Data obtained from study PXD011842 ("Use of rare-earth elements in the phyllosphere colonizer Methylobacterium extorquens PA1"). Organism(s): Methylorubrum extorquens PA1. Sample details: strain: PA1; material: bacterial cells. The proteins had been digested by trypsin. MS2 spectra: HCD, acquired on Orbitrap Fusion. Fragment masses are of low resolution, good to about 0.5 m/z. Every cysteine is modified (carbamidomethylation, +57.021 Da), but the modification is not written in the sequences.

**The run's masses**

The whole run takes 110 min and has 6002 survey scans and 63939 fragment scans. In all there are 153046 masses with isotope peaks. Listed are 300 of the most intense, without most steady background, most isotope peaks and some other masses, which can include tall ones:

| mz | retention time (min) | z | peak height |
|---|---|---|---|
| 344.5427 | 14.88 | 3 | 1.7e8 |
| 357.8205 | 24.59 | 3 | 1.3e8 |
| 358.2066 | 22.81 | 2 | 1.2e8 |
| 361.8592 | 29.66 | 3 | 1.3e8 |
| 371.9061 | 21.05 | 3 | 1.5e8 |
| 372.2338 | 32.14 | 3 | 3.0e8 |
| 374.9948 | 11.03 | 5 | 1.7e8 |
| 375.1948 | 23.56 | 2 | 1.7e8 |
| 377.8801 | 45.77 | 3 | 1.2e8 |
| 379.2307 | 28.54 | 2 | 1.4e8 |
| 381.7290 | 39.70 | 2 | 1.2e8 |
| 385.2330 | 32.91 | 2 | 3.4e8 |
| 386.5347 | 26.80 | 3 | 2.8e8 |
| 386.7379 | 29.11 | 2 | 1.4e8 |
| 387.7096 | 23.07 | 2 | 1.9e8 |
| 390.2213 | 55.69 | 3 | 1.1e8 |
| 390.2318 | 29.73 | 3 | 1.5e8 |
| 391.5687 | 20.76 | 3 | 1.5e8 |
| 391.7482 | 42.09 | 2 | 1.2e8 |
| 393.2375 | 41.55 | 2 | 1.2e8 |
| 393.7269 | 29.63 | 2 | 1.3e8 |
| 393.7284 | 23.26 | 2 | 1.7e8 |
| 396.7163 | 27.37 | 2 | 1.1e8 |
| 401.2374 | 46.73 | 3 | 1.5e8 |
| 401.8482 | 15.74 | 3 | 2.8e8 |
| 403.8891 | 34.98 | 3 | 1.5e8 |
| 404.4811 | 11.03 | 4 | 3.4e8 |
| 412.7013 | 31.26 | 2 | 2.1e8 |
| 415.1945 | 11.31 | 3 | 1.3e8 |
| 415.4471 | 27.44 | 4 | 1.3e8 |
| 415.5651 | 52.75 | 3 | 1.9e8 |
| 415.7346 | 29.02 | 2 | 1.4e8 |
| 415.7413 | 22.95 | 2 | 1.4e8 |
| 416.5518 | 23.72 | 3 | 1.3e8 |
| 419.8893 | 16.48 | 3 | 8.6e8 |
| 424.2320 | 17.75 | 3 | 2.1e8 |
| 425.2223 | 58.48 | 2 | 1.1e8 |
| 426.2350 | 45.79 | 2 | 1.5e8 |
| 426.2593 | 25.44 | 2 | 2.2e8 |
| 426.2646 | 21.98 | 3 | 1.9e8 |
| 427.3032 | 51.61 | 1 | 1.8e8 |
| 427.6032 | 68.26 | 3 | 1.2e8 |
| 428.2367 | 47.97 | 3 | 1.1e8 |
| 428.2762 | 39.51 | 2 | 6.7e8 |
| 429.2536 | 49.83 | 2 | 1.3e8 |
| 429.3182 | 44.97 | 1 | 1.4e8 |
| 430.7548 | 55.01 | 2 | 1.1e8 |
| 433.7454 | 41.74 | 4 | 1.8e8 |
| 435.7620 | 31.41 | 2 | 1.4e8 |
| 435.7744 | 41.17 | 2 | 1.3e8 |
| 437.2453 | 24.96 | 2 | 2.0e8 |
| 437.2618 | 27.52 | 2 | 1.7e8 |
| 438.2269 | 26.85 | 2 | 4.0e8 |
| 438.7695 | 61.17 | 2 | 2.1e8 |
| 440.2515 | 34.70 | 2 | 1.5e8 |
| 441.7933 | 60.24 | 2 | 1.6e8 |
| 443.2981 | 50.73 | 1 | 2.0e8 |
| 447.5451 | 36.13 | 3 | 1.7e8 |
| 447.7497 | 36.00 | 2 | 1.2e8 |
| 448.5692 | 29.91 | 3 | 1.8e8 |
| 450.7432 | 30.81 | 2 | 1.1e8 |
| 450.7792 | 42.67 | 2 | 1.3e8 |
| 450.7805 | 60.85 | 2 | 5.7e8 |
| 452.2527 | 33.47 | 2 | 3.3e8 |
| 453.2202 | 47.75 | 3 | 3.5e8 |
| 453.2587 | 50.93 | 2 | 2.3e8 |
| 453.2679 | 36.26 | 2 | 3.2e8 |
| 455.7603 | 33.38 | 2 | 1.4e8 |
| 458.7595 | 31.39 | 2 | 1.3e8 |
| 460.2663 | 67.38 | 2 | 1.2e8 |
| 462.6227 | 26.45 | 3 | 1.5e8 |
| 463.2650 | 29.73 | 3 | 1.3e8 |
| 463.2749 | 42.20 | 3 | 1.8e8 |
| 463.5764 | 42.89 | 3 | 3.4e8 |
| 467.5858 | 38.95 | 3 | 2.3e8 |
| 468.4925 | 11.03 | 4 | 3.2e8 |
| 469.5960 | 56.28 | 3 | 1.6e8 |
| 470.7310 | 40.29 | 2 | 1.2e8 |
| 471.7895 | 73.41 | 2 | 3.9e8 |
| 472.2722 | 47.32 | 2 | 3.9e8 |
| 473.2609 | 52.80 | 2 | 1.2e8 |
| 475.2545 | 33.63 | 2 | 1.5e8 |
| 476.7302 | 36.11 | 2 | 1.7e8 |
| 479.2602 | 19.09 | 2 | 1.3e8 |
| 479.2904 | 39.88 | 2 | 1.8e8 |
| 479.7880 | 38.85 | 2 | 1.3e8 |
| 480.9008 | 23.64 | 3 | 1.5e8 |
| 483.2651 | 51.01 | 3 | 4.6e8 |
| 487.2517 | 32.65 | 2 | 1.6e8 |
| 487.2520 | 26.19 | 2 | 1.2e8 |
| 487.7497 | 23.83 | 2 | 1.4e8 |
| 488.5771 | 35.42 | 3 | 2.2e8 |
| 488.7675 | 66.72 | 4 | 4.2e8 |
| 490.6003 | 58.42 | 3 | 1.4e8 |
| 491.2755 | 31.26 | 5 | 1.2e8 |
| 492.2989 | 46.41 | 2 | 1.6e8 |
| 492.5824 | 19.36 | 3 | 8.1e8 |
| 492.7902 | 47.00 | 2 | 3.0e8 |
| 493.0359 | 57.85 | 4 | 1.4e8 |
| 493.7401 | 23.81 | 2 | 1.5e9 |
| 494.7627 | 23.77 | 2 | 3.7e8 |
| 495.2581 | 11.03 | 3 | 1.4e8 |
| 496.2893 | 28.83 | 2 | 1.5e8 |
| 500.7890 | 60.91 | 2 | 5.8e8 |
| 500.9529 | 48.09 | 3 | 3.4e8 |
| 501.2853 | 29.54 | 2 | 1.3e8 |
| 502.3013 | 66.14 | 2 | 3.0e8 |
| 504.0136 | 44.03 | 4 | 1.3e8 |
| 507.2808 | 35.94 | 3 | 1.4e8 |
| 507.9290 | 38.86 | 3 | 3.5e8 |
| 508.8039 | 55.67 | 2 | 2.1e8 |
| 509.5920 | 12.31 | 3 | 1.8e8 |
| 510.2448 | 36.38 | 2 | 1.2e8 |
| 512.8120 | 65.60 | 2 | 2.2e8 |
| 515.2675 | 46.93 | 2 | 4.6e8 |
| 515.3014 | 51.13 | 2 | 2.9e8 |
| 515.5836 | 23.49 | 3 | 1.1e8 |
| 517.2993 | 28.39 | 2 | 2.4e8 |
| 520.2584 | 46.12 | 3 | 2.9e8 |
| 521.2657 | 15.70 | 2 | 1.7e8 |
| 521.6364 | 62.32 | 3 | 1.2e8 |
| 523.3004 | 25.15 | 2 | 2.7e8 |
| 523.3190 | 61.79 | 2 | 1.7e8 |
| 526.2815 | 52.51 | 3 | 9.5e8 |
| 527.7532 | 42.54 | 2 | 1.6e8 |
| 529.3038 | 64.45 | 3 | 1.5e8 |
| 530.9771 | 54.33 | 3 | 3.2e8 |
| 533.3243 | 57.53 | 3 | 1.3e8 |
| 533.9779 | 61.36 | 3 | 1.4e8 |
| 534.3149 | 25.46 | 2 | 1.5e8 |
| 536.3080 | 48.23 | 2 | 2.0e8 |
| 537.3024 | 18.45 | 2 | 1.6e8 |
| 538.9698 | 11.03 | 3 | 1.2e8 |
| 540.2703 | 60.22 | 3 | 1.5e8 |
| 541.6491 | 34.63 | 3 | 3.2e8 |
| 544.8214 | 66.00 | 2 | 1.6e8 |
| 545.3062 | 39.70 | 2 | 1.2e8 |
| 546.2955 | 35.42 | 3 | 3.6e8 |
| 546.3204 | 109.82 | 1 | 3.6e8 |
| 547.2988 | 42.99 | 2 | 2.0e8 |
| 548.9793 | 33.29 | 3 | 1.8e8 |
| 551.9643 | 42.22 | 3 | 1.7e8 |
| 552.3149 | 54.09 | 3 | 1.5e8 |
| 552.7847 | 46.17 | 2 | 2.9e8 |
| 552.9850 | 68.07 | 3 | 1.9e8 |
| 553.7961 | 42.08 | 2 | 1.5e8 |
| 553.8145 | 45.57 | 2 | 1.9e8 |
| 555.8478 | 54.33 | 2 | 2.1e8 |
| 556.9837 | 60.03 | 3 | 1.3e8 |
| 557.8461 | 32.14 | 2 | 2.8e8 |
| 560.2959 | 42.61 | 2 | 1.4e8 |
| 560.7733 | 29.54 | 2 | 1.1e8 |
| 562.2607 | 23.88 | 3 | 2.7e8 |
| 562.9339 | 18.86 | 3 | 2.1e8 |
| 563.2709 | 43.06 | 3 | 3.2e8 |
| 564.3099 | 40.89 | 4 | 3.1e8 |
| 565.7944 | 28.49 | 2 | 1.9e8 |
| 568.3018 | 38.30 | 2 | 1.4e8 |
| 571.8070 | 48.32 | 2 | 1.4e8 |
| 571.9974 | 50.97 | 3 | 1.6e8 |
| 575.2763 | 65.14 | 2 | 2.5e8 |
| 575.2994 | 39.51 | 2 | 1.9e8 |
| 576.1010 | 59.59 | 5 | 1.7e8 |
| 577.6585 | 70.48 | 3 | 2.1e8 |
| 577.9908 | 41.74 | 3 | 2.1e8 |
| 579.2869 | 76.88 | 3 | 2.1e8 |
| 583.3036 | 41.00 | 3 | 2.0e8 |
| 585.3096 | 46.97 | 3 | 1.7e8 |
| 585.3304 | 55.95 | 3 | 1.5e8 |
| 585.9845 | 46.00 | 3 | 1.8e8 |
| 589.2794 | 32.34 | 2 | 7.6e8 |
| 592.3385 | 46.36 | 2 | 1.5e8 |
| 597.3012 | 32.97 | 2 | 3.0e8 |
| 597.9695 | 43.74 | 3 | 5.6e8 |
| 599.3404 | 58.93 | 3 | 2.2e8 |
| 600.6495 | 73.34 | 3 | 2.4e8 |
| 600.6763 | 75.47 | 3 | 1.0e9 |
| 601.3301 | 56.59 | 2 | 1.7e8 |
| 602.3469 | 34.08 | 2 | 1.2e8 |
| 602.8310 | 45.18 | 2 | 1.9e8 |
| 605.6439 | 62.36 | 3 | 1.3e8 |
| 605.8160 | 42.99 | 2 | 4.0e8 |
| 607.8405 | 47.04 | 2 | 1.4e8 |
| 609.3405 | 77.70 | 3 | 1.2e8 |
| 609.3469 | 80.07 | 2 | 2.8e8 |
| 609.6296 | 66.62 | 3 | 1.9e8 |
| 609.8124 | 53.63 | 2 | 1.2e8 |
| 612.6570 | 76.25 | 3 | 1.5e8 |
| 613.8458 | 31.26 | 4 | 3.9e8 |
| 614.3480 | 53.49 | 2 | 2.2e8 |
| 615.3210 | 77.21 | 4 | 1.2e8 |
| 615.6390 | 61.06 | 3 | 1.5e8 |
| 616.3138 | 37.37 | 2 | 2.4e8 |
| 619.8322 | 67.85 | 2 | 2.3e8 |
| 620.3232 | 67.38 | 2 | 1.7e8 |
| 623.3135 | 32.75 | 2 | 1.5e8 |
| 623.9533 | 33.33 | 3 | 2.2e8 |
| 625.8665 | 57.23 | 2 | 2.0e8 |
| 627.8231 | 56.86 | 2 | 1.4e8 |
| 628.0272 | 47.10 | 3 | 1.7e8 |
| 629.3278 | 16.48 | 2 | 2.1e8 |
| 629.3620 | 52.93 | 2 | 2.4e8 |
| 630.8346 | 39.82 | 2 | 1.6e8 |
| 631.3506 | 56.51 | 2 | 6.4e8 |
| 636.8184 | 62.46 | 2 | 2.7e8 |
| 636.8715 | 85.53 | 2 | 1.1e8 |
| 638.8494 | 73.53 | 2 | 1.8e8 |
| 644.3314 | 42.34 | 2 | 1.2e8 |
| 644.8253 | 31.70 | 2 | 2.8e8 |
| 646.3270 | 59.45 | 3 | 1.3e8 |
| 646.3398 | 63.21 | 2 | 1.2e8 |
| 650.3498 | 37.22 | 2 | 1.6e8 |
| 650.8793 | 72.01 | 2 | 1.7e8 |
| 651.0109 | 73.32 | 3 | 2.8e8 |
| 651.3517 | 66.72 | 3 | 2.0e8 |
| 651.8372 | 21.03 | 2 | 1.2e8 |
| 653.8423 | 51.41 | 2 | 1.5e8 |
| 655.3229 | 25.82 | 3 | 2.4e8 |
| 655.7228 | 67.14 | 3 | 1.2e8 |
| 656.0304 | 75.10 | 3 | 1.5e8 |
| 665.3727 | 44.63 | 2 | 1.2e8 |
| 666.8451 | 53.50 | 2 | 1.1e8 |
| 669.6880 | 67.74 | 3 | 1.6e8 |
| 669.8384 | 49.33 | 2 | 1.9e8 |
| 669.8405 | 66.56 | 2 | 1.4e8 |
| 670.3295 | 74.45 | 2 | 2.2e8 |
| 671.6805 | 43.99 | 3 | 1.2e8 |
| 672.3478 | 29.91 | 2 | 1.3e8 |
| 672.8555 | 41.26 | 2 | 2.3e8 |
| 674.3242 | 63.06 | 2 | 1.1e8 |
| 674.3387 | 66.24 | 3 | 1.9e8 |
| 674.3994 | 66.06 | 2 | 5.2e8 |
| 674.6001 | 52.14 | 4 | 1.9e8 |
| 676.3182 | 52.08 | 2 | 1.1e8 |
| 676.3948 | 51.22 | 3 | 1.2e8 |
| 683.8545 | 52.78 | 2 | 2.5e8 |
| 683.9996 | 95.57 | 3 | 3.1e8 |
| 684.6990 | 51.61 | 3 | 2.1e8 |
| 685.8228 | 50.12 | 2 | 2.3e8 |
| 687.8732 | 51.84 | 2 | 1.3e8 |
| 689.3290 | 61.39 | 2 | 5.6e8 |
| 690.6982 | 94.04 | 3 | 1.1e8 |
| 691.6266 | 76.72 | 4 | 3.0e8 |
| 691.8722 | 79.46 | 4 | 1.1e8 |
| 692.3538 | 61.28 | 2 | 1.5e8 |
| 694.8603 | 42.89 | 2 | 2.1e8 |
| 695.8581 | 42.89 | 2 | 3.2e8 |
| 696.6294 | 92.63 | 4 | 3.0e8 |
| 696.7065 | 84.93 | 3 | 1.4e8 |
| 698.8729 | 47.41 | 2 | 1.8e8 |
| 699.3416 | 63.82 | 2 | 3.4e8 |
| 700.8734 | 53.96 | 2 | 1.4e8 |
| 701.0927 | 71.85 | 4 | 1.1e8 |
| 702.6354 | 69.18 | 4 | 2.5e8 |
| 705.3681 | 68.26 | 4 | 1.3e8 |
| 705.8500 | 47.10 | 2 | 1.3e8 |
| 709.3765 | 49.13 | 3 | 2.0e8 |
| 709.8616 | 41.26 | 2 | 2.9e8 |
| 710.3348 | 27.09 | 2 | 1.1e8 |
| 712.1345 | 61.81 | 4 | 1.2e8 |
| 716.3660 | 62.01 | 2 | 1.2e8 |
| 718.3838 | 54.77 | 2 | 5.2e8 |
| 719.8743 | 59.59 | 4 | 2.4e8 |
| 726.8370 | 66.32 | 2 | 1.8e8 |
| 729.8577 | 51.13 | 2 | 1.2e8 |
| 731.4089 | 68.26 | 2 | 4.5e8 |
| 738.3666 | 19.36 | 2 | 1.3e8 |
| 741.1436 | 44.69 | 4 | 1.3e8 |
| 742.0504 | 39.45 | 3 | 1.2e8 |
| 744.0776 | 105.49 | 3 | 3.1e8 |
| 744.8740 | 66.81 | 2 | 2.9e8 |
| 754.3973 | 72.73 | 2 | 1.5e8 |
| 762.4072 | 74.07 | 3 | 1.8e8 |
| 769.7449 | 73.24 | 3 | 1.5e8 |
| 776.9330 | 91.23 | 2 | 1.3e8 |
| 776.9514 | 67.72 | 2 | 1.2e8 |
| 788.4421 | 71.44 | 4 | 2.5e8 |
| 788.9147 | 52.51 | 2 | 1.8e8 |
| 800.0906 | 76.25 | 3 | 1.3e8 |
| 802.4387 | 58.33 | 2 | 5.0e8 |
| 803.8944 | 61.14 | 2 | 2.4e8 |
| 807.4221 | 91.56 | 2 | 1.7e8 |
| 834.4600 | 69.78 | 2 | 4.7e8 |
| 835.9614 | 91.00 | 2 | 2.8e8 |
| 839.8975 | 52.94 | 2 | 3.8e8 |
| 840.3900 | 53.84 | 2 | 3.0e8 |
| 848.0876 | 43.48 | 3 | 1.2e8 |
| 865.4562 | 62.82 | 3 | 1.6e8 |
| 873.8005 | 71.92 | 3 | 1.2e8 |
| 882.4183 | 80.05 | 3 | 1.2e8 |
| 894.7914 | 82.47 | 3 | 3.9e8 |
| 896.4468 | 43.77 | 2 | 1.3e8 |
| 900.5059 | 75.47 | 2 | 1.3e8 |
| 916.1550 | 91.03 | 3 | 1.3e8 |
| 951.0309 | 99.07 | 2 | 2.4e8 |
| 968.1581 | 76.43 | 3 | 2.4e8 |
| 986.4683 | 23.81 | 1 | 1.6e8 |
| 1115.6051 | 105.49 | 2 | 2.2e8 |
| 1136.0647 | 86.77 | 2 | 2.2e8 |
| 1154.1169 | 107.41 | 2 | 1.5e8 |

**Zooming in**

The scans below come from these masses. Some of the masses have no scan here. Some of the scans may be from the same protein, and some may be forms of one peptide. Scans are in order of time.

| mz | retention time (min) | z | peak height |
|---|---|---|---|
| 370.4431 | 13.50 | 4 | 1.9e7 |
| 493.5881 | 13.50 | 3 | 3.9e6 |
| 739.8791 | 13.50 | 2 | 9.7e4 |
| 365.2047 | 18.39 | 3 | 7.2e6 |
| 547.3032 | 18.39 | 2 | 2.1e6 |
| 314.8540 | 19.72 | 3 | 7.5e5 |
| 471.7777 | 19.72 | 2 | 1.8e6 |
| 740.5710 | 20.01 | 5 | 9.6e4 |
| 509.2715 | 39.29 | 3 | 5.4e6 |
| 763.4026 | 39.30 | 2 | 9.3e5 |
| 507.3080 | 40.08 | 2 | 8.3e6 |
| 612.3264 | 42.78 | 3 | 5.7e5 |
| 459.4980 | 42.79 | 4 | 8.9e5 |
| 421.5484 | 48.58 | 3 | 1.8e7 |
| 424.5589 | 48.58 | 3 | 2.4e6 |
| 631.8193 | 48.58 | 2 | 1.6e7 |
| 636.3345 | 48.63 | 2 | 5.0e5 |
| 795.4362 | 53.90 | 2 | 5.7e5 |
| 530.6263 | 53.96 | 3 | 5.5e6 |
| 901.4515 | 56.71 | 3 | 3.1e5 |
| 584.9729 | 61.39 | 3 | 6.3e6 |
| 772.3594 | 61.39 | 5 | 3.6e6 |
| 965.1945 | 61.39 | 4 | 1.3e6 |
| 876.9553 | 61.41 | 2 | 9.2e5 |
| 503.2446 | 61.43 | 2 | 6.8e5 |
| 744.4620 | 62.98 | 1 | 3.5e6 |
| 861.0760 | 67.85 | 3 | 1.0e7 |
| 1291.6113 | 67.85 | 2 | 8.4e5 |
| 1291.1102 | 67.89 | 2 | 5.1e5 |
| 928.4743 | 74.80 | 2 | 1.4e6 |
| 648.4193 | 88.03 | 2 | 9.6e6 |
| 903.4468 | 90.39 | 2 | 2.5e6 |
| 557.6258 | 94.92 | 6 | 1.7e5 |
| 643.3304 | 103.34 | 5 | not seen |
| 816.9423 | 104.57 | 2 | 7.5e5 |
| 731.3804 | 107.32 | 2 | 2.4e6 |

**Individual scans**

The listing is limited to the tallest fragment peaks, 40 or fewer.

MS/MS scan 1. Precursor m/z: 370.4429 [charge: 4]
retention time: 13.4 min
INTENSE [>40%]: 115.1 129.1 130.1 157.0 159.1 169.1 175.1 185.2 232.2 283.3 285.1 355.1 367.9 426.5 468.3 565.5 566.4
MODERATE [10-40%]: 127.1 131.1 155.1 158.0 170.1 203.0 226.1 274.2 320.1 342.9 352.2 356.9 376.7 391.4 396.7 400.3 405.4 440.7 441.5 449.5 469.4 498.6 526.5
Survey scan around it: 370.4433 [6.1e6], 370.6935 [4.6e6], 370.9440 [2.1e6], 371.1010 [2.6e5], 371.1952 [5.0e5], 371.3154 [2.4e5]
What it could be:
1. SDGPKKDWPVHGR	99%
Assigned peaks:
- 159.1: immonium W
- 175.1: y1 or a2
- 203.0: b2
- 232.2: y2
- 352.2: y3-NH3
- 426.5: y11^3
- 468.3: y4
- 469.4: y4 13C
- 565.5: y5
- 566.4: y5 13C

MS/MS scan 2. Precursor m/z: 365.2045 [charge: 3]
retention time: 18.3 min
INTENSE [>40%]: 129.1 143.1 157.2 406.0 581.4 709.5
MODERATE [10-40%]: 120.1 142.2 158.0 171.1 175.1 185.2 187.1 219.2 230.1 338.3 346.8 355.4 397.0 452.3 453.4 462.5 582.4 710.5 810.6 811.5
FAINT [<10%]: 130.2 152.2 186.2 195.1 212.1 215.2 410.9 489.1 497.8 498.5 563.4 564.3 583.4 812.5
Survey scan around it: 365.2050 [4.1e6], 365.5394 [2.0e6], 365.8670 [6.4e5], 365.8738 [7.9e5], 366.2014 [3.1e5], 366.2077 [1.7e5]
What it could be:
1. VALTKENYR	99%
Assigned peaks:
- 143.1: a2
- 157.2: y1-H2O
- 171.1: b2
- 175.1: y1
- 338.3: y2
- 355.4: y5^2
- 397.0: y6-H2O^2
- 406.0: y6^2
- 452.3: y3
- 462.5: y7^2
- 489.1: y8-H2O^2
- 497.8: y8^2
- 581.4: y4
- 582.4: y4 13C
- 709.5: y5
- 810.6: y6

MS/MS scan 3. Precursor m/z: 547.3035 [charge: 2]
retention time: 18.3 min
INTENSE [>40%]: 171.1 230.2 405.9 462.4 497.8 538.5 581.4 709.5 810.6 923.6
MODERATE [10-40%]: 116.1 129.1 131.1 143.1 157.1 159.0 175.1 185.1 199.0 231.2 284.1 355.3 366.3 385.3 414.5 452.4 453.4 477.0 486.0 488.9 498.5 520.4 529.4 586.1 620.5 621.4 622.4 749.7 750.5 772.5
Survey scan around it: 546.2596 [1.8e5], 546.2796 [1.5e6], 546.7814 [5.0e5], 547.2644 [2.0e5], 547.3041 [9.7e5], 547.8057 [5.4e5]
Same neutral mass as scan 2, at another charge and at about the same time. Shared peaks include that scan's y3, y4, y5, y5^2, y6, y6^2, y7^2 and y8^2.
What it could be:
1. VALTKENYR	99%
Assigned peaks:
- 143.1: a2
- 157.1: y1-H2O
- 171.1: b2
- 175.1: y1
- 284.1: b3
- 355.3: y5^2
- 385.3: b4
- 405.9: y6^2
- 452.4: y3
- 462.4: y7^2
- 497.8: y8^2
- 538.5: parent-H2O^2
- 581.4: y4
- 709.5: y5
- 810.6: y6
- 923.6: y7

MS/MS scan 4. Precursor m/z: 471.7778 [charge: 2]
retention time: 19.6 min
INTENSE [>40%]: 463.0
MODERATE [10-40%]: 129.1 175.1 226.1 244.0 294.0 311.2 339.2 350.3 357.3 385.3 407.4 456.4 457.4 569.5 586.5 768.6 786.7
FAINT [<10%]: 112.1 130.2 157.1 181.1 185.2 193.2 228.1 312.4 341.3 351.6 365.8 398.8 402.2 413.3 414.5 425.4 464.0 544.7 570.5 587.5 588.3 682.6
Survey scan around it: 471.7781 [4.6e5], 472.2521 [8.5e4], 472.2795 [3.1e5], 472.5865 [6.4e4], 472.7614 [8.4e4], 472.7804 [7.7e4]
What it could be:
1. ENILAARR	95%
Assigned peaks:
- 157.1: y1-H2O
- 175.1: y1
- 226.1: b2-H2O
- 244.0: b2
- 294.0: y5^2
- 339.2: b3-H2O
- 350.3: y6^2
- 357.3: b3
- 402.2: y3
- 407.4: y7^2
- 456.4: y4-NH3
- 463.0: parent-H2O^2
- 586.5: y5
- 587.5: y5 13C
- 682.6: y6-NH3
- 768.6: b7

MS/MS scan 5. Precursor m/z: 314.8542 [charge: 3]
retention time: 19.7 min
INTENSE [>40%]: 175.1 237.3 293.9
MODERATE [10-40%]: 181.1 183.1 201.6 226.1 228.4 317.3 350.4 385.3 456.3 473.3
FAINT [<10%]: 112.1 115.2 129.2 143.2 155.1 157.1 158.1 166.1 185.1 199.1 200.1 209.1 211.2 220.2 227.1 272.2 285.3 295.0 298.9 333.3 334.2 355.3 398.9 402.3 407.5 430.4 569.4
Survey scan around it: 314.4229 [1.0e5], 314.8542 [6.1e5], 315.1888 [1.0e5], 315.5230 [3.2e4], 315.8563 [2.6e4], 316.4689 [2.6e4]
The same neutral mass as scan 4, in a different charge state and at about the same time. Recurring here: that scan's y1, y3, y5^2, y6^2 and y7^2.
What it could be:
1. ENILAARR	99%
Assigned peaks:
- 157.1: y1-H2O
- 175.1: y1
- 201.6: y3^2
- 226.1: b2-H2O
- 237.3: y4^2
- 293.9: y5^2
- 350.4: y6^2
- 402.3: y3
- 407.5: y7^2
- 456.3: y4-NH3
- 473.3: y4

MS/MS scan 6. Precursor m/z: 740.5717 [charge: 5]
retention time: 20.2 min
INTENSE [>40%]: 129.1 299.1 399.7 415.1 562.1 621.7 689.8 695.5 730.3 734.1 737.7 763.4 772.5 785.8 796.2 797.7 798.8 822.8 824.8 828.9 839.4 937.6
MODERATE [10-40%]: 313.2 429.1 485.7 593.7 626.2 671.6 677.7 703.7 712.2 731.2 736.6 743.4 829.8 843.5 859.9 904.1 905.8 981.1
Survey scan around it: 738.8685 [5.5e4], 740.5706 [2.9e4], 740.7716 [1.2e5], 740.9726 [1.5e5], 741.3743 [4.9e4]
What it could be: no confident match

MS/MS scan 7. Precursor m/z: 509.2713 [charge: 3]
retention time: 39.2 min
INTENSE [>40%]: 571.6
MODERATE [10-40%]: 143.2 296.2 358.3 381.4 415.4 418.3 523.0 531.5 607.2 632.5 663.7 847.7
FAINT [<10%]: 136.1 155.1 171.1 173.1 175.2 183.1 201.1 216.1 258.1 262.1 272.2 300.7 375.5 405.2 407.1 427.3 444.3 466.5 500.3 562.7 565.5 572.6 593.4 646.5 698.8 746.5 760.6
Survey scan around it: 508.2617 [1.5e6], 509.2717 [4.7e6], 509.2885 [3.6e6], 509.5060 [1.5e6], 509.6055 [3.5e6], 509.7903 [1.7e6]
What it could be:
1. EALAPLTDDRPTAR	99%
Assigned peaks:
- 173.1: a2
- 175.2: y1
- 183.1: b2-H2O
- 201.1: b2
- 296.2: b3-H2O
- 300.7: y5^2
- 358.3: y6^2
- 381.4: y10^3
- 427.3: y4-NH3
- 444.3: y4
- 466.5: y8^2 or y13^3
- 523.0: y9^2
- 571.6: y10^2
- 607.2: y11^2
- 663.7: y12^2
- 698.8: y13^2

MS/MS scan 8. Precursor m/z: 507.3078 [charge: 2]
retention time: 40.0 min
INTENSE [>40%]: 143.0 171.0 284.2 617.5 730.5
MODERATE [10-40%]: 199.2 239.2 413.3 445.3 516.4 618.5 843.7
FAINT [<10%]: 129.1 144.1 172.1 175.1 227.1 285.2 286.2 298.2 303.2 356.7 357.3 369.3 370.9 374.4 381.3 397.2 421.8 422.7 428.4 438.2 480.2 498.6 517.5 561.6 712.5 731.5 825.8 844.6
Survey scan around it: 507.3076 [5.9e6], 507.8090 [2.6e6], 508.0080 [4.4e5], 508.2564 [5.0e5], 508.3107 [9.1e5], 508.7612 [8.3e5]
What it could be:
1. AVLLTAAAQR	99%
Assigned peaks:
- 143.0: a2
- 171.0: b2
- 175.1: y1
- 284.2: b3
- 303.2: y2
- 369.3: a4
- 374.4: y3
- 397.2: b4
- 413.3: y8-H2O^2
- 428.4: y4-NH3
- 445.3: y4
- 516.4: y5
- 517.5: y5 13C
- 617.5: y6
- 618.5: y6 13C
- 712.5: y7-H2O
- 730.5: y7
- 731.5: y7 13C
- 843.7: y8
- 844.6: y8 13C

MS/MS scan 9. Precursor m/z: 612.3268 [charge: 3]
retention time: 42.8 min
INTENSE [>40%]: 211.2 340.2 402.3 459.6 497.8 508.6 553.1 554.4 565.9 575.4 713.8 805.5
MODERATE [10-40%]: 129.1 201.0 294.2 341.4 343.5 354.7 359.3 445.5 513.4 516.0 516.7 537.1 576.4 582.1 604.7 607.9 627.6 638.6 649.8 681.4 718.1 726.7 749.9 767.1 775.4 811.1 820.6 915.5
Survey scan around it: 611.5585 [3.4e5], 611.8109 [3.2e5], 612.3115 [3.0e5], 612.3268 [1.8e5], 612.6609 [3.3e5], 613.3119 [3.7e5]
What it could be:
1. SKADHPALPITESEIAR	90%
Assigned peaks:
- 359.3: y3
- 402.3: b4
- 459.6: b9^2
- 508.6: y9^2
- 516.0: b10^2
- 554.4: b16^3
- 575.4: y5
- 576.4: y5 13C
- 805.5: y7
- 820.6: b8

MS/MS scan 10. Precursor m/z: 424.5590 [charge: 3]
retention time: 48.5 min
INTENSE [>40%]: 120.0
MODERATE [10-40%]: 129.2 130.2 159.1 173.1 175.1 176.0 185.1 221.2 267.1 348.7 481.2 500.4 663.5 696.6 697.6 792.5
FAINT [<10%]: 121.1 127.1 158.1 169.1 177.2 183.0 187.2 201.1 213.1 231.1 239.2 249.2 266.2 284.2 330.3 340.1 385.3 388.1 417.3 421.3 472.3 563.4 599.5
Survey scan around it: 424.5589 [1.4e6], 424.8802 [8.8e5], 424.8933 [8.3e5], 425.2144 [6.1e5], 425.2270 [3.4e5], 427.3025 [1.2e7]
What it could be:
1. FTVIDPVDTHK	99%
Assigned peaks:
- 120.0: immonium F
- 129.2: y1-H2O
- 221.2: a2
- 249.2: b2
- 266.2: y2-H2O
- 284.2: y2
- 330.3: b3-H2O
- 385.3: y3
- 500.4: y4
- 599.5: y5
- 696.6: y6

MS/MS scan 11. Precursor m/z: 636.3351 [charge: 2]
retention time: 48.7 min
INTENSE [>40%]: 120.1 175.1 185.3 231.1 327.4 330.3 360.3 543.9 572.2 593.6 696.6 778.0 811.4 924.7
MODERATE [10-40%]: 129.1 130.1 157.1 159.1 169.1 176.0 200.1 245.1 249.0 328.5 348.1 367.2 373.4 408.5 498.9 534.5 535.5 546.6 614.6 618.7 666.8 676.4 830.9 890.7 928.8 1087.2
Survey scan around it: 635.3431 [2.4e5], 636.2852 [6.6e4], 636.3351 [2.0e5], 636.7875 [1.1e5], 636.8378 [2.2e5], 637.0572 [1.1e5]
What it could be:
1. FTVIDPVDTHK	90%
Assigned peaks:
- 129.1: y1-H2O
- 231.1: b2-H2O
- 249.0: b2
- 330.3: b3-H2O
- 348.1: b3
- 367.2: y3-H2O
- 696.6: y6
- 811.4: y7
- 924.7: y8

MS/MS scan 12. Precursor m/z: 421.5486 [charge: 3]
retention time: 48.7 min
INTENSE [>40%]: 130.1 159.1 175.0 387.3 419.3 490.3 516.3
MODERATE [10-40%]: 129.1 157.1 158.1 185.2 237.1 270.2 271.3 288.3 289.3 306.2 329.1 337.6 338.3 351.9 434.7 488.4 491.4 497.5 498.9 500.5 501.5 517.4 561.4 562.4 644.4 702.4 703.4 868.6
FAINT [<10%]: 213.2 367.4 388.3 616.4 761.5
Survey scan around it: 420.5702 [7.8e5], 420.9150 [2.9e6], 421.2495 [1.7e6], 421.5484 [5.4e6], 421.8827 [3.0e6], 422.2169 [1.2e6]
What it could be:
1. TREEWAALMR	99%
Assigned peaks:
- 130.1: b2^2
- 157.1: y1-H2O
- 159.1: immonium W
- 175.0: y1
- 288.3: y2-H2O
- 306.2: y2
- 351.9: b5^2
- 387.3: b3 or b6^2
- 419.3: y3
- 490.3: y4
- 491.4: y4 13C
- 516.3: b4
- 517.4: b4 13C
- 561.4: y5
- 562.4: y5 13C
- 702.4: b5
- 703.4: b5 13C

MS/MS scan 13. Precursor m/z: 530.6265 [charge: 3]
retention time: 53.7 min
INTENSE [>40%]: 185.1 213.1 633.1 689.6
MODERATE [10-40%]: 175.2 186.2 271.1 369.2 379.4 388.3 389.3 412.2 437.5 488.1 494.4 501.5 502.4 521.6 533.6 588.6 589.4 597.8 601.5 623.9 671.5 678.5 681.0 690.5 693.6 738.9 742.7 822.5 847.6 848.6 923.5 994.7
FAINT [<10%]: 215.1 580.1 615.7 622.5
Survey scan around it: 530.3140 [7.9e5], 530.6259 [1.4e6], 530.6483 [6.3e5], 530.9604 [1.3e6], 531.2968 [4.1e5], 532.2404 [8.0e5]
What it could be:
1. LVIAQAATEAKDFGR	99%
Assigned peaks:
- 175.2: y1
- 185.1: a2
- 213.1: b2
- 379.4: y3
- 494.4: y4
- 533.6: y10^2
- 597.8: y11^2 or b12-H2O^2
- 622.5: y5
- 633.1: y12^2
- 689.6: y13^2
- 693.6: y6
- 738.9: y14^2
- 822.5: y7
- 923.5: y8
- 994.7: y9

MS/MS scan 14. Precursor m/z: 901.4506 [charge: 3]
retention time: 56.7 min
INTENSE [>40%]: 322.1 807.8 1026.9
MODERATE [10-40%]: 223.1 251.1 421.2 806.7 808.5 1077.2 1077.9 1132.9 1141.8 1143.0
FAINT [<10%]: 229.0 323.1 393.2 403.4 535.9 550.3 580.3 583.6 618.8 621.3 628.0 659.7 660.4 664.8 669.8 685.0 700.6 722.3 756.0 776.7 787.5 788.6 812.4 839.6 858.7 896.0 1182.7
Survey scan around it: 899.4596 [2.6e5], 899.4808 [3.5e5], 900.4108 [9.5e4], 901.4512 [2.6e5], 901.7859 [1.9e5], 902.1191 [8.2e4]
What it could be:
1. SYAVETPVNEQVNLREENVQVER	90%
Assigned peaks:
- 223.1: a2
- 251.1: b2
- 322.1: b3
- 421.2: b4
- 550.3: b5
- 685.0: y17^3 or y11-NH3^2
- 806.7: y13^2
- 1026.9: y17^2
- 1077.2: y18^2
- 1132.9: y19-H2O^2
- 1141.8: y19^2

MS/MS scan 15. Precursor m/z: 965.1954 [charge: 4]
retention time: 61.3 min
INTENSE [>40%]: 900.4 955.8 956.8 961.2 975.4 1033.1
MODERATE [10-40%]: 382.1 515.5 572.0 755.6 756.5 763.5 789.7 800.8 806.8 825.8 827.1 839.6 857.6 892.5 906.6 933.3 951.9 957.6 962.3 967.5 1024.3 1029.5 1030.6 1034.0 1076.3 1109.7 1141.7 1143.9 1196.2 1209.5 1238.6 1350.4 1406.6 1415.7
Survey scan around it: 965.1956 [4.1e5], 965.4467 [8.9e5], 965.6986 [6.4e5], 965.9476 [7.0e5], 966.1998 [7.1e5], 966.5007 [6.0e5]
What it could be:
1. EGNEAVYRPTCHYAYHPANDAVLSLHEMWGNAGK	90%
Assigned peaks:
- 515.5: y9^2
- 572.0: y10^2
- 763.5: y7 or b7
- 789.7: b13^2
- 839.6: b22^3
- 892.5: y8
- 955.8: y18^2
- 975.4: b16^2
- 1024.3: y19^2
- 1029.5: y9
- 1030.6: y9 13C
- 1076.3: b28^3
- 1143.9: y30^3
- 1406.6: b25-NH3^2 or b25-H2O^2

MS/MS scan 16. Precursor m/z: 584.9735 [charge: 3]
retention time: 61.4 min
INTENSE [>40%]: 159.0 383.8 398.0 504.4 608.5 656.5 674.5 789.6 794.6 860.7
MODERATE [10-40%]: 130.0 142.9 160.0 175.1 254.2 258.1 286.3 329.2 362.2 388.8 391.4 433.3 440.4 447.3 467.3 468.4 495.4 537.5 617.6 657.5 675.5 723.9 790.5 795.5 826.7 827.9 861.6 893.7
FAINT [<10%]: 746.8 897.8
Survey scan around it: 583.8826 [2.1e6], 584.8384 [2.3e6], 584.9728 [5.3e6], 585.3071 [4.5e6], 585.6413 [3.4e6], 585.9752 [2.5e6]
What it could be:
1. APRDPAWVADGIISER	99%
Assigned peaks:
- 286.3: y2-H2O
- 391.4: y3
- 398.0: b7^2
- 440.4: b4
- 447.3: b8^2
- 504.4: y4
- 537.5: b5
- 608.5: b6
- 617.6: y5
- 656.5: y6-H2O
- 674.5: y6
- 675.5: y6 13C
- 789.6: y7
- 790.5: y7 13C
- 794.6: b7
- 795.5: b7 13C
- 860.7: y8
- 861.6: y8 13C
- 893.7: b8

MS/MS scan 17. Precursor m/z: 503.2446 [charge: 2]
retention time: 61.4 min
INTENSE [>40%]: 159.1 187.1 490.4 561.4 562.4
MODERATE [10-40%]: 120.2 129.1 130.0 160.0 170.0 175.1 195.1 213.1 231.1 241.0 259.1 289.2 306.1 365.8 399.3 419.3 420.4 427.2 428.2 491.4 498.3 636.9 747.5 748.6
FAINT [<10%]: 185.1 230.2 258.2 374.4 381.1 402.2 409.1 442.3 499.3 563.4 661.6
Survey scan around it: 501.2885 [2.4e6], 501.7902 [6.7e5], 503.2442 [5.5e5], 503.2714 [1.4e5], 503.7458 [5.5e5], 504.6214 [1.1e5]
Relative to scan 12, this peptide measures about 257.15 Da lighter. Shared peaks include that scan's y1, y2, y3, y4 and y5. Moved by the same mass: that scan's b4 to 259.1 (b2 here).
What it could be:
1. EEWAALMR	99%
Assigned peaks:
- 159.1: immonium W
- 175.1: y1
- 231.1: a2
- 241.0: b2-H2O
- 259.1: b2
- 289.2: y2-NH3
- 306.1: y2
- 374.4: y6^2
- 402.2: y3-NH3
- 419.3: y3
- 420.4: y3 13C
- 427.2: b3-H2O
- 490.4: y4
- 491.4: y4 13C
- 498.3: b4-H2O
- 499.3: b4-H2O 13C
- 561.4: y5
- 747.5: y6

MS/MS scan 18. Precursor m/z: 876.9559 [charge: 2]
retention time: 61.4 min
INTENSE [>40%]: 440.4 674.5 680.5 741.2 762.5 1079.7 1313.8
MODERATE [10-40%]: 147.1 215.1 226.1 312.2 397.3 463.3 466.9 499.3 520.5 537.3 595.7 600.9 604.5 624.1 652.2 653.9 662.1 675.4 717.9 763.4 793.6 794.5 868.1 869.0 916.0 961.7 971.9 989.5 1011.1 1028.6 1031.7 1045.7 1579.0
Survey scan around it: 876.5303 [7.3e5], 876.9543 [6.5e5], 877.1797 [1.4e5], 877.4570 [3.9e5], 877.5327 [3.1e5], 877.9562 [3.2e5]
The same neutral mass as scan 16, in a different charge state and at about the same time. Shared peaks include scan 16's b4, b5 and y6.
What it could be:
1. APRDPAWVADGIISER	90%
Assigned peaks:
- 440.4: b4
- 520.5: b5-NH3
- 537.3: b5
- 674.5: y6
- 675.4: y6 13C
- 868.1: parent-H2O^2
- 1079.7: b10
- 1313.8: y12
- 1579.0: b15

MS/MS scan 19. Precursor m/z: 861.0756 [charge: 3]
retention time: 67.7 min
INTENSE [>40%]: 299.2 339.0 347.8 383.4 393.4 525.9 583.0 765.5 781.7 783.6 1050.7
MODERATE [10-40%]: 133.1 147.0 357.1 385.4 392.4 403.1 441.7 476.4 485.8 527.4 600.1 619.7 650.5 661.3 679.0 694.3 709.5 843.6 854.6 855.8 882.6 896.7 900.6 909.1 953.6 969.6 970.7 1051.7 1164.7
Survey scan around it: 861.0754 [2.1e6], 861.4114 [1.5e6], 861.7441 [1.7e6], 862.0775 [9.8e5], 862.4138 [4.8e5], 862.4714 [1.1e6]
What it could be:
1. RAAPGGTTAVSCCGANPGMVSWFVK	99%
Assigned peaks:
- 299.2: b3
- 357.1: b8^2
- 392.4: b9^2
- 393.4: y3
- 525.9: y9^2
- 583.0: y10^2
- 709.5: b15^2
- 765.5: y6
- 783.6: b9
- 843.6: b18^2
- 882.6: b10
- 896.7: y7
- 909.1: b19^2
- 953.6: y8
- 969.6: b11
- 970.7: b11 13C
- 1050.7: y9
- 1051.7: y9 13C
- 1164.7: y10

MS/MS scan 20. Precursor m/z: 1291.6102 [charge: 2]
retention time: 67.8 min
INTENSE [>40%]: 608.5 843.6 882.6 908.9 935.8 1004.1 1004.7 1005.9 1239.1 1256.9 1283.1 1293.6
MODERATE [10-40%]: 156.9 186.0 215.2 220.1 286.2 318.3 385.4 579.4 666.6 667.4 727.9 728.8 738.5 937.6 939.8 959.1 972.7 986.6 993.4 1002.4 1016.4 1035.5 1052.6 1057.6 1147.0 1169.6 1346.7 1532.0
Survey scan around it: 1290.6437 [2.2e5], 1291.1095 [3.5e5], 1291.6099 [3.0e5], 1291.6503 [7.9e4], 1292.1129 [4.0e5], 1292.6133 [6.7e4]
What it could be:
1. RAAPGGTTAVSCCGANPGMVSWFVK at M+1	75%
2. another sequence or form	25%
Assigned peaks:
- 579.4: y4
- 666.6: y5
- 843.6: b18^2
- 882.6: b10
- 908.9: b19^2
- 935.8: y17^2
- 1283.1: parent-NH3^2
- 1346.7: b14
- 1532.0: b16

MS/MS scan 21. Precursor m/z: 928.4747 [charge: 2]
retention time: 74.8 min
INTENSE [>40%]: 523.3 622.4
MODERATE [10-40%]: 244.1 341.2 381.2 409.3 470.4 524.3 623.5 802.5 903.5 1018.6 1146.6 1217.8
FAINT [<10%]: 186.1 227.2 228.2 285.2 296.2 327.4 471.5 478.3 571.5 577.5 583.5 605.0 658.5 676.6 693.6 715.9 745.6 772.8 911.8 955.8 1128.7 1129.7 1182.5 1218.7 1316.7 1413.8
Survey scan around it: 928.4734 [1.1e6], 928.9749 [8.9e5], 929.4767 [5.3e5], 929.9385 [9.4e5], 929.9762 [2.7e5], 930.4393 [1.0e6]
What it could be:
1. QALLNVAQDTGSSTPEPK	99%
Assigned peaks:
- 227.2: y2-NH3
- 244.1: y2
- 285.2: a3
- 296.2: b3-NH3
- 409.3: b4-NH3
- 470.4: y4
- 471.5: y4 13C
- 523.3: b5-NH3
- 524.3: b5-NH3 13C
- 571.5: y5
- 622.4: b6-NH3
- 623.5: b6-NH3 13C
- 658.5: y6
- 693.6: b7-NH3
- 715.9: y14^2
- 745.6: y7
- 772.8: y15^2
- 802.5: y8
- 903.5: y9
- 1018.6: y10
- 1128.7: y11-H2O
- 1146.6: y11
- 1217.8: y12
- 1218.7: y12 13C
- 1316.7: y13
- 1413.8: y14-NH3

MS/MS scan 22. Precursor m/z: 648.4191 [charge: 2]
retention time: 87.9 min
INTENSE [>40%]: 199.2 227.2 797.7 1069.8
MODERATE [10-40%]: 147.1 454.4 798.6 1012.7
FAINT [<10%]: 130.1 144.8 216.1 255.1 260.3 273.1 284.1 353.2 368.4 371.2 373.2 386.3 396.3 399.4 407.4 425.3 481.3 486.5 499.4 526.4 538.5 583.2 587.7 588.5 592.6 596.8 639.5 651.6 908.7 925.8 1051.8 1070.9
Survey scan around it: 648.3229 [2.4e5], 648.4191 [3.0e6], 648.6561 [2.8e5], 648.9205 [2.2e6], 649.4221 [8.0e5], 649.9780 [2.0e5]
What it could be:
1. LLGSQPLTLLLK	99%
Assigned peaks:
- 130.1: y1-NH3
- 147.1: y1
- 199.2: a2
- 227.2: b2
- 260.3: y2
- 284.1: b3
- 353.2: b4-H2O
- 371.2: b4
- 373.2: y3
- 399.4: y7^2
- 454.4: y8-H2O^2
- 481.3: b5-H2O
- 486.5: y4
- 499.4: b5
- 526.4: y10-H2O^2
- 639.5: parent-H2O^2
- 797.7: y7
- 798.6: y7 13C
- 908.7: y8-NH3
- 925.8: y8
- 1012.7: y9
- 1051.8: y10-H2O
- 1069.8: y10
- 1070.9: y10 13C

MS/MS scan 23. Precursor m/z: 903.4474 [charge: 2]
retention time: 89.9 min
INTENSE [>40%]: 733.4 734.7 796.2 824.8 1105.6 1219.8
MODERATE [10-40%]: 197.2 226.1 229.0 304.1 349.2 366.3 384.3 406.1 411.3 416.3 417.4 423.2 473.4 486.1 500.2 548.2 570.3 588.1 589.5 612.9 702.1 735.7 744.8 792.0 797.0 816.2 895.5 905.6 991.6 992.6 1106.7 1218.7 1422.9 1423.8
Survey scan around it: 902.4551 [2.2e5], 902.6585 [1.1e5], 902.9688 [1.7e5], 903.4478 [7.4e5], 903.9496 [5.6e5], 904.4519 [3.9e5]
What it could be: no peptide assigned

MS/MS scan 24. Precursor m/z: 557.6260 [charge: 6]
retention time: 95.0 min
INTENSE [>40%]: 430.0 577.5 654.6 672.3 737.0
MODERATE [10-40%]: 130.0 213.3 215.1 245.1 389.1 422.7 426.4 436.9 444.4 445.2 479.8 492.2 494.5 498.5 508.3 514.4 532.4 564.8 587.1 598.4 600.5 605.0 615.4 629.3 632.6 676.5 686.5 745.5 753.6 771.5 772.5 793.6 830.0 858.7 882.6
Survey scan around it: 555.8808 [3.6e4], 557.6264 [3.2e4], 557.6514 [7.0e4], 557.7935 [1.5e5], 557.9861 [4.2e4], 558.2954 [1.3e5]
What it could be:
1. VQEHQHILDENEIVDGIDELGVLLYGHKK	99%
Assigned peaks:
- 130.0: y1-NH3
- 430.0: y7^2
- 436.9: b7^2
- 615.4: b10^2 or y5-NH3
- 632.6: y5
- 672.3: b11^2
- 686.5: y12^2
- 737.0: b12^2
- 745.5: y6
- 771.5: y14^2
- 793.6: b13^2
- 858.7: y7

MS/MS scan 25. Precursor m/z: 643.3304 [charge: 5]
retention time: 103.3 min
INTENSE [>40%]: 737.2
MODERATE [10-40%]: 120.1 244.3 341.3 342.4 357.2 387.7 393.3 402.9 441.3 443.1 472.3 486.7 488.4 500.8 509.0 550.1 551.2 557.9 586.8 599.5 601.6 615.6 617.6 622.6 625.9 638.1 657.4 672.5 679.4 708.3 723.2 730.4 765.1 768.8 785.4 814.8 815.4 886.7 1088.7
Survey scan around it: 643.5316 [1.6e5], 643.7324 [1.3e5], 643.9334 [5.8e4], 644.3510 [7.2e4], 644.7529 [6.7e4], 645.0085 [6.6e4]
Compared with scan 24, this peptide measures about 128.10 Da lighter. Recurring here: scan 24's b11^2 and b12^2. Shifted by that mass: scan 24's y6 to 617.6 (y5 here), y7 to 730.4 (y6 here).
What it could be:
1. VQEHQHILDENEIVDGIDELGVLLYGHK	99%
Assigned peaks:
- 341.3: y3
- 357.2: b3
- 551.2: b9^2
- 599.5: y5-H2O
- 615.6: b10^2
- 617.6: y5
- 622.6: b5 or y11^2
- 672.5: b11^2
- 730.4: y6
- 737.2: b12^2
- 765.1: y14^2
- 814.8: y15^2
- 886.7: y8

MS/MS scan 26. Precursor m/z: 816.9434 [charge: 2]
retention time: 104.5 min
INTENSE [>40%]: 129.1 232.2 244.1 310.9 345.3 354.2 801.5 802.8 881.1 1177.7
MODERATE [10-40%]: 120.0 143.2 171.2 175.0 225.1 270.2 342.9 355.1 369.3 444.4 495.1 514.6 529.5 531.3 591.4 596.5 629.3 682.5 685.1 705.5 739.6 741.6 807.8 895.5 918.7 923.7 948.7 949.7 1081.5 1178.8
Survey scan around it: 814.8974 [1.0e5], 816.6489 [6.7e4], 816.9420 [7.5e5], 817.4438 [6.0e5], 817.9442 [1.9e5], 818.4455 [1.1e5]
What it could be:
1. GVLGEGGDFPLFVLGR	99%
Assigned peaks:
- 120.0: immonium F
- 129.1: a2
- 175.0: y1
- 232.2: y2
- 270.2: b3
- 345.3: y3
- 444.4: y4
- 591.4: y5
- 682.5: y13^2
- 801.5: y7
- 807.8: parent-H2O^2
- 948.7: y8
- 949.7: y8 13C
- 1177.7: y11
- 1178.8: y11 13C

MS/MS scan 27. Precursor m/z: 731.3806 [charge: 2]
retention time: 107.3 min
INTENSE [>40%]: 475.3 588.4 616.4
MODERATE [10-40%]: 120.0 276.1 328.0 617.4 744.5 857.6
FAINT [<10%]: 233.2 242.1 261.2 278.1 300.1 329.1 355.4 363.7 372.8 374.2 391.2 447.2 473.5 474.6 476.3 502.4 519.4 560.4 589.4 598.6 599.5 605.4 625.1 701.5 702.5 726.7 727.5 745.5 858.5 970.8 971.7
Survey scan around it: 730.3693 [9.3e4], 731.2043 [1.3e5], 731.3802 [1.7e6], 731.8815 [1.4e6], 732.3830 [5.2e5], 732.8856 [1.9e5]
What it could be:
1. CAIFLLQPGADTR	99%
Assigned peaks:
- 120.0: immonium F
- 276.1: y2
- 502.4: y5-NH3
- 519.4: y5
- 605.4: b5
- 616.4: y6
- 617.4: y6 13C
- 701.5: b6-NH3
- 702.5: b6-NH3 13C
- 727.5: y7-NH3
- 744.5: y7
- 745.5: y7 13C
- 857.6: y8
- 858.5: y8 13C
- 970.8: y9
- 971.7: y9 13C

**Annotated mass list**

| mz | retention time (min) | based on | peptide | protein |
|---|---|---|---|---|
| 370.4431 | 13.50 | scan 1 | SDGPKKDWPVHGR | Homospermidine synthase (A0A1S1P7Z3) |
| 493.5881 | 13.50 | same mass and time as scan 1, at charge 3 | SDGPKKDWPVHGR | Homospermidine synthase (A0A1S1P7Z3) |
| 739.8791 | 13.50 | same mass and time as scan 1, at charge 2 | SDGPKKDWPVHGR | Homospermidine synthase (A0A1S1P7Z3) |
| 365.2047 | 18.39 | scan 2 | VALTKENYR | Homospermidine synthase (A0A1S1P7Z3) |
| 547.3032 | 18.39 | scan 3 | VALTKENYR | Homospermidine synthase (A0A1S1P7Z3) |
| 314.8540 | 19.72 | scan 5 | ENILAARR | Homospermidine synthase (A0A1S1P7Z3) |
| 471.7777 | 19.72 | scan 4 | ENILAARR | Homospermidine synthase (A0A1S1P7Z3) |
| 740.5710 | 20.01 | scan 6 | no label | - |
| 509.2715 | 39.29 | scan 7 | EALAPLTDDRPTAR | HemY domain protein (B7KZD8) |
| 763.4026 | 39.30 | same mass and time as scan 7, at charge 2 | EALAPLTDDRPTAR | HemY domain protein (B7KZD8) |
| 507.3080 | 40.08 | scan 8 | AVLLTAAAQR | HemY domain protein (B7KZD8) |
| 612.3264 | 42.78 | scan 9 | SKADHPALPITESEIAR | 3-keto-5-aminohexanoate cleavage protein (A0A2N9AVS6) |
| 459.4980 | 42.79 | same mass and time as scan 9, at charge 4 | SKADHPALPITESEIAR | 3-keto-5-aminohexanoate cleavage protein (A0A2N9AVS6) |
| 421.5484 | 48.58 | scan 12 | TREEWAALMR | Homospermidine synthase (A0A1S1P7Z3) |
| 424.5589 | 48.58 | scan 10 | FTVIDPVDTHK | Homospermidine synthase (A0A1S1P7Z3) |
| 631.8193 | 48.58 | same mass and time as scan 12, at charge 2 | TREEWAALMR | Homospermidine synthase (A0A1S1P7Z3) |
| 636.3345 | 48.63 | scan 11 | FTVIDPVDTHK | Homospermidine synthase (A0A1S1P7Z3) |
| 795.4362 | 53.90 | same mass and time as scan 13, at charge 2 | LVIAQAATEAKDFGR | HemY domain protein (B7KZD8) |
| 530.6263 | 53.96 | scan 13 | LVIAQAATEAKDFGR | HemY domain protein (B7KZD8) |
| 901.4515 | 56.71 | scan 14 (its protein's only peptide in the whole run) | SYAVETPVNEQVNLREENVQVER | YsnF/AvaK domain-containing protein (A0AAX3WEJ3) (rests on one peptide) |
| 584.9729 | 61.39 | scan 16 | APRDPAWVADGIISER | HemY domain protein (B7KZD8) |
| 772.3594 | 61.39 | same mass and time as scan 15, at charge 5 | EGNEAVYRPTCHYAYHPANDAVLSLHEMWGNAGK | Homospermidine synthase (A0A1S1P7Z3) |
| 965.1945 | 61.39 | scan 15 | EGNEAVYRPTCHYAYHPANDAVLSLHEMWGNAGK | Homospermidine synthase (A0A1S1P7Z3) |
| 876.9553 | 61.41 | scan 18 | APRDPAWVADGIISER | HemY domain protein (B7KZD8) |
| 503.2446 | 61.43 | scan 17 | EEWAALMR | Homospermidine synthase (A0A1S1P7Z3) |
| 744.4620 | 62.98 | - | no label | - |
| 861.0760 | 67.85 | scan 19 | RAAPGGTTAVSCCGANPGMVSWFVK | Homospermidine synthase (A0A1S1P7Z3) |
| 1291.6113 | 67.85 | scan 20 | RAAPGGTTAVSCCGANPGMVSWFVK at M+1 (uncertain) | Homospermidine synthase (A0A1S1P7Z3), if the peptide is right |
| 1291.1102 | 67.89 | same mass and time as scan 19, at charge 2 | RAAPGGTTAVSCCGANPGMVSWFVK | Homospermidine synthase (A0A1S1P7Z3) |
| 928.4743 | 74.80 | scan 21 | QALLNVAQDTGSSTPEPK | Homospermidine synthase (A0A1S1P7Z3) |
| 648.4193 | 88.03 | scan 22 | LLGSQPLTLLLK | HemY domain protein (B7KZD8) |
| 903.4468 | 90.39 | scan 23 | no label | - |
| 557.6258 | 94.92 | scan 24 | VQEHQHILDENEIVDGIDELGVLLYGHKK | Homospermidine synthase (A0A1S1P7Z3) |
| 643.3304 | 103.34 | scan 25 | VQEHQHILDENEIVDGIDELGVLLYGHK | Homospermidine synthase (A0A1S1P7Z3) |
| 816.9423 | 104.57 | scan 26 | GVLGEGGDFPLFVLGR | 3-keto-5-aminohexanoate cleavage protein (A0A2N9AVS6) |
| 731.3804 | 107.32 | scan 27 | CAIFLLQPGADTR | Homospermidine synthase (A0A1S1P7Z3) |

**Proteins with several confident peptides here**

- Scans 1, 2, 3, 4, 5, 10, 11, 12, 15, 17, 19, 21, 24, 25 and 27: 12 peptides of Homospermidine synthase (BK022_15140, A0A1S1P7Z3, Methylorubrum extorquens). These scans cover residues 2-14, 46-56, 69-77, 145-204, 271-283 and 315-377 of its 482 residues. Scan 20 may belong here too.
- Scans 7, 8, 13, 16, 18 and 22: 5 peptides of HemY domain protein (Mchl_0749, B7KZD8, Methylorubrum extorquens). These scans cover residues 113-124, 228-237, 331-345, 348-361 and 391-406 of its 511 residues.
- Scans 9 and 26: 2 peptides of 3-keto-5-aminohexanoate cleavage protein (TK0001_4864, A0A2N9AVS6, Methylorubrum extorquens). These scans cover residues 31-47 and 173-188 of its 285 residues.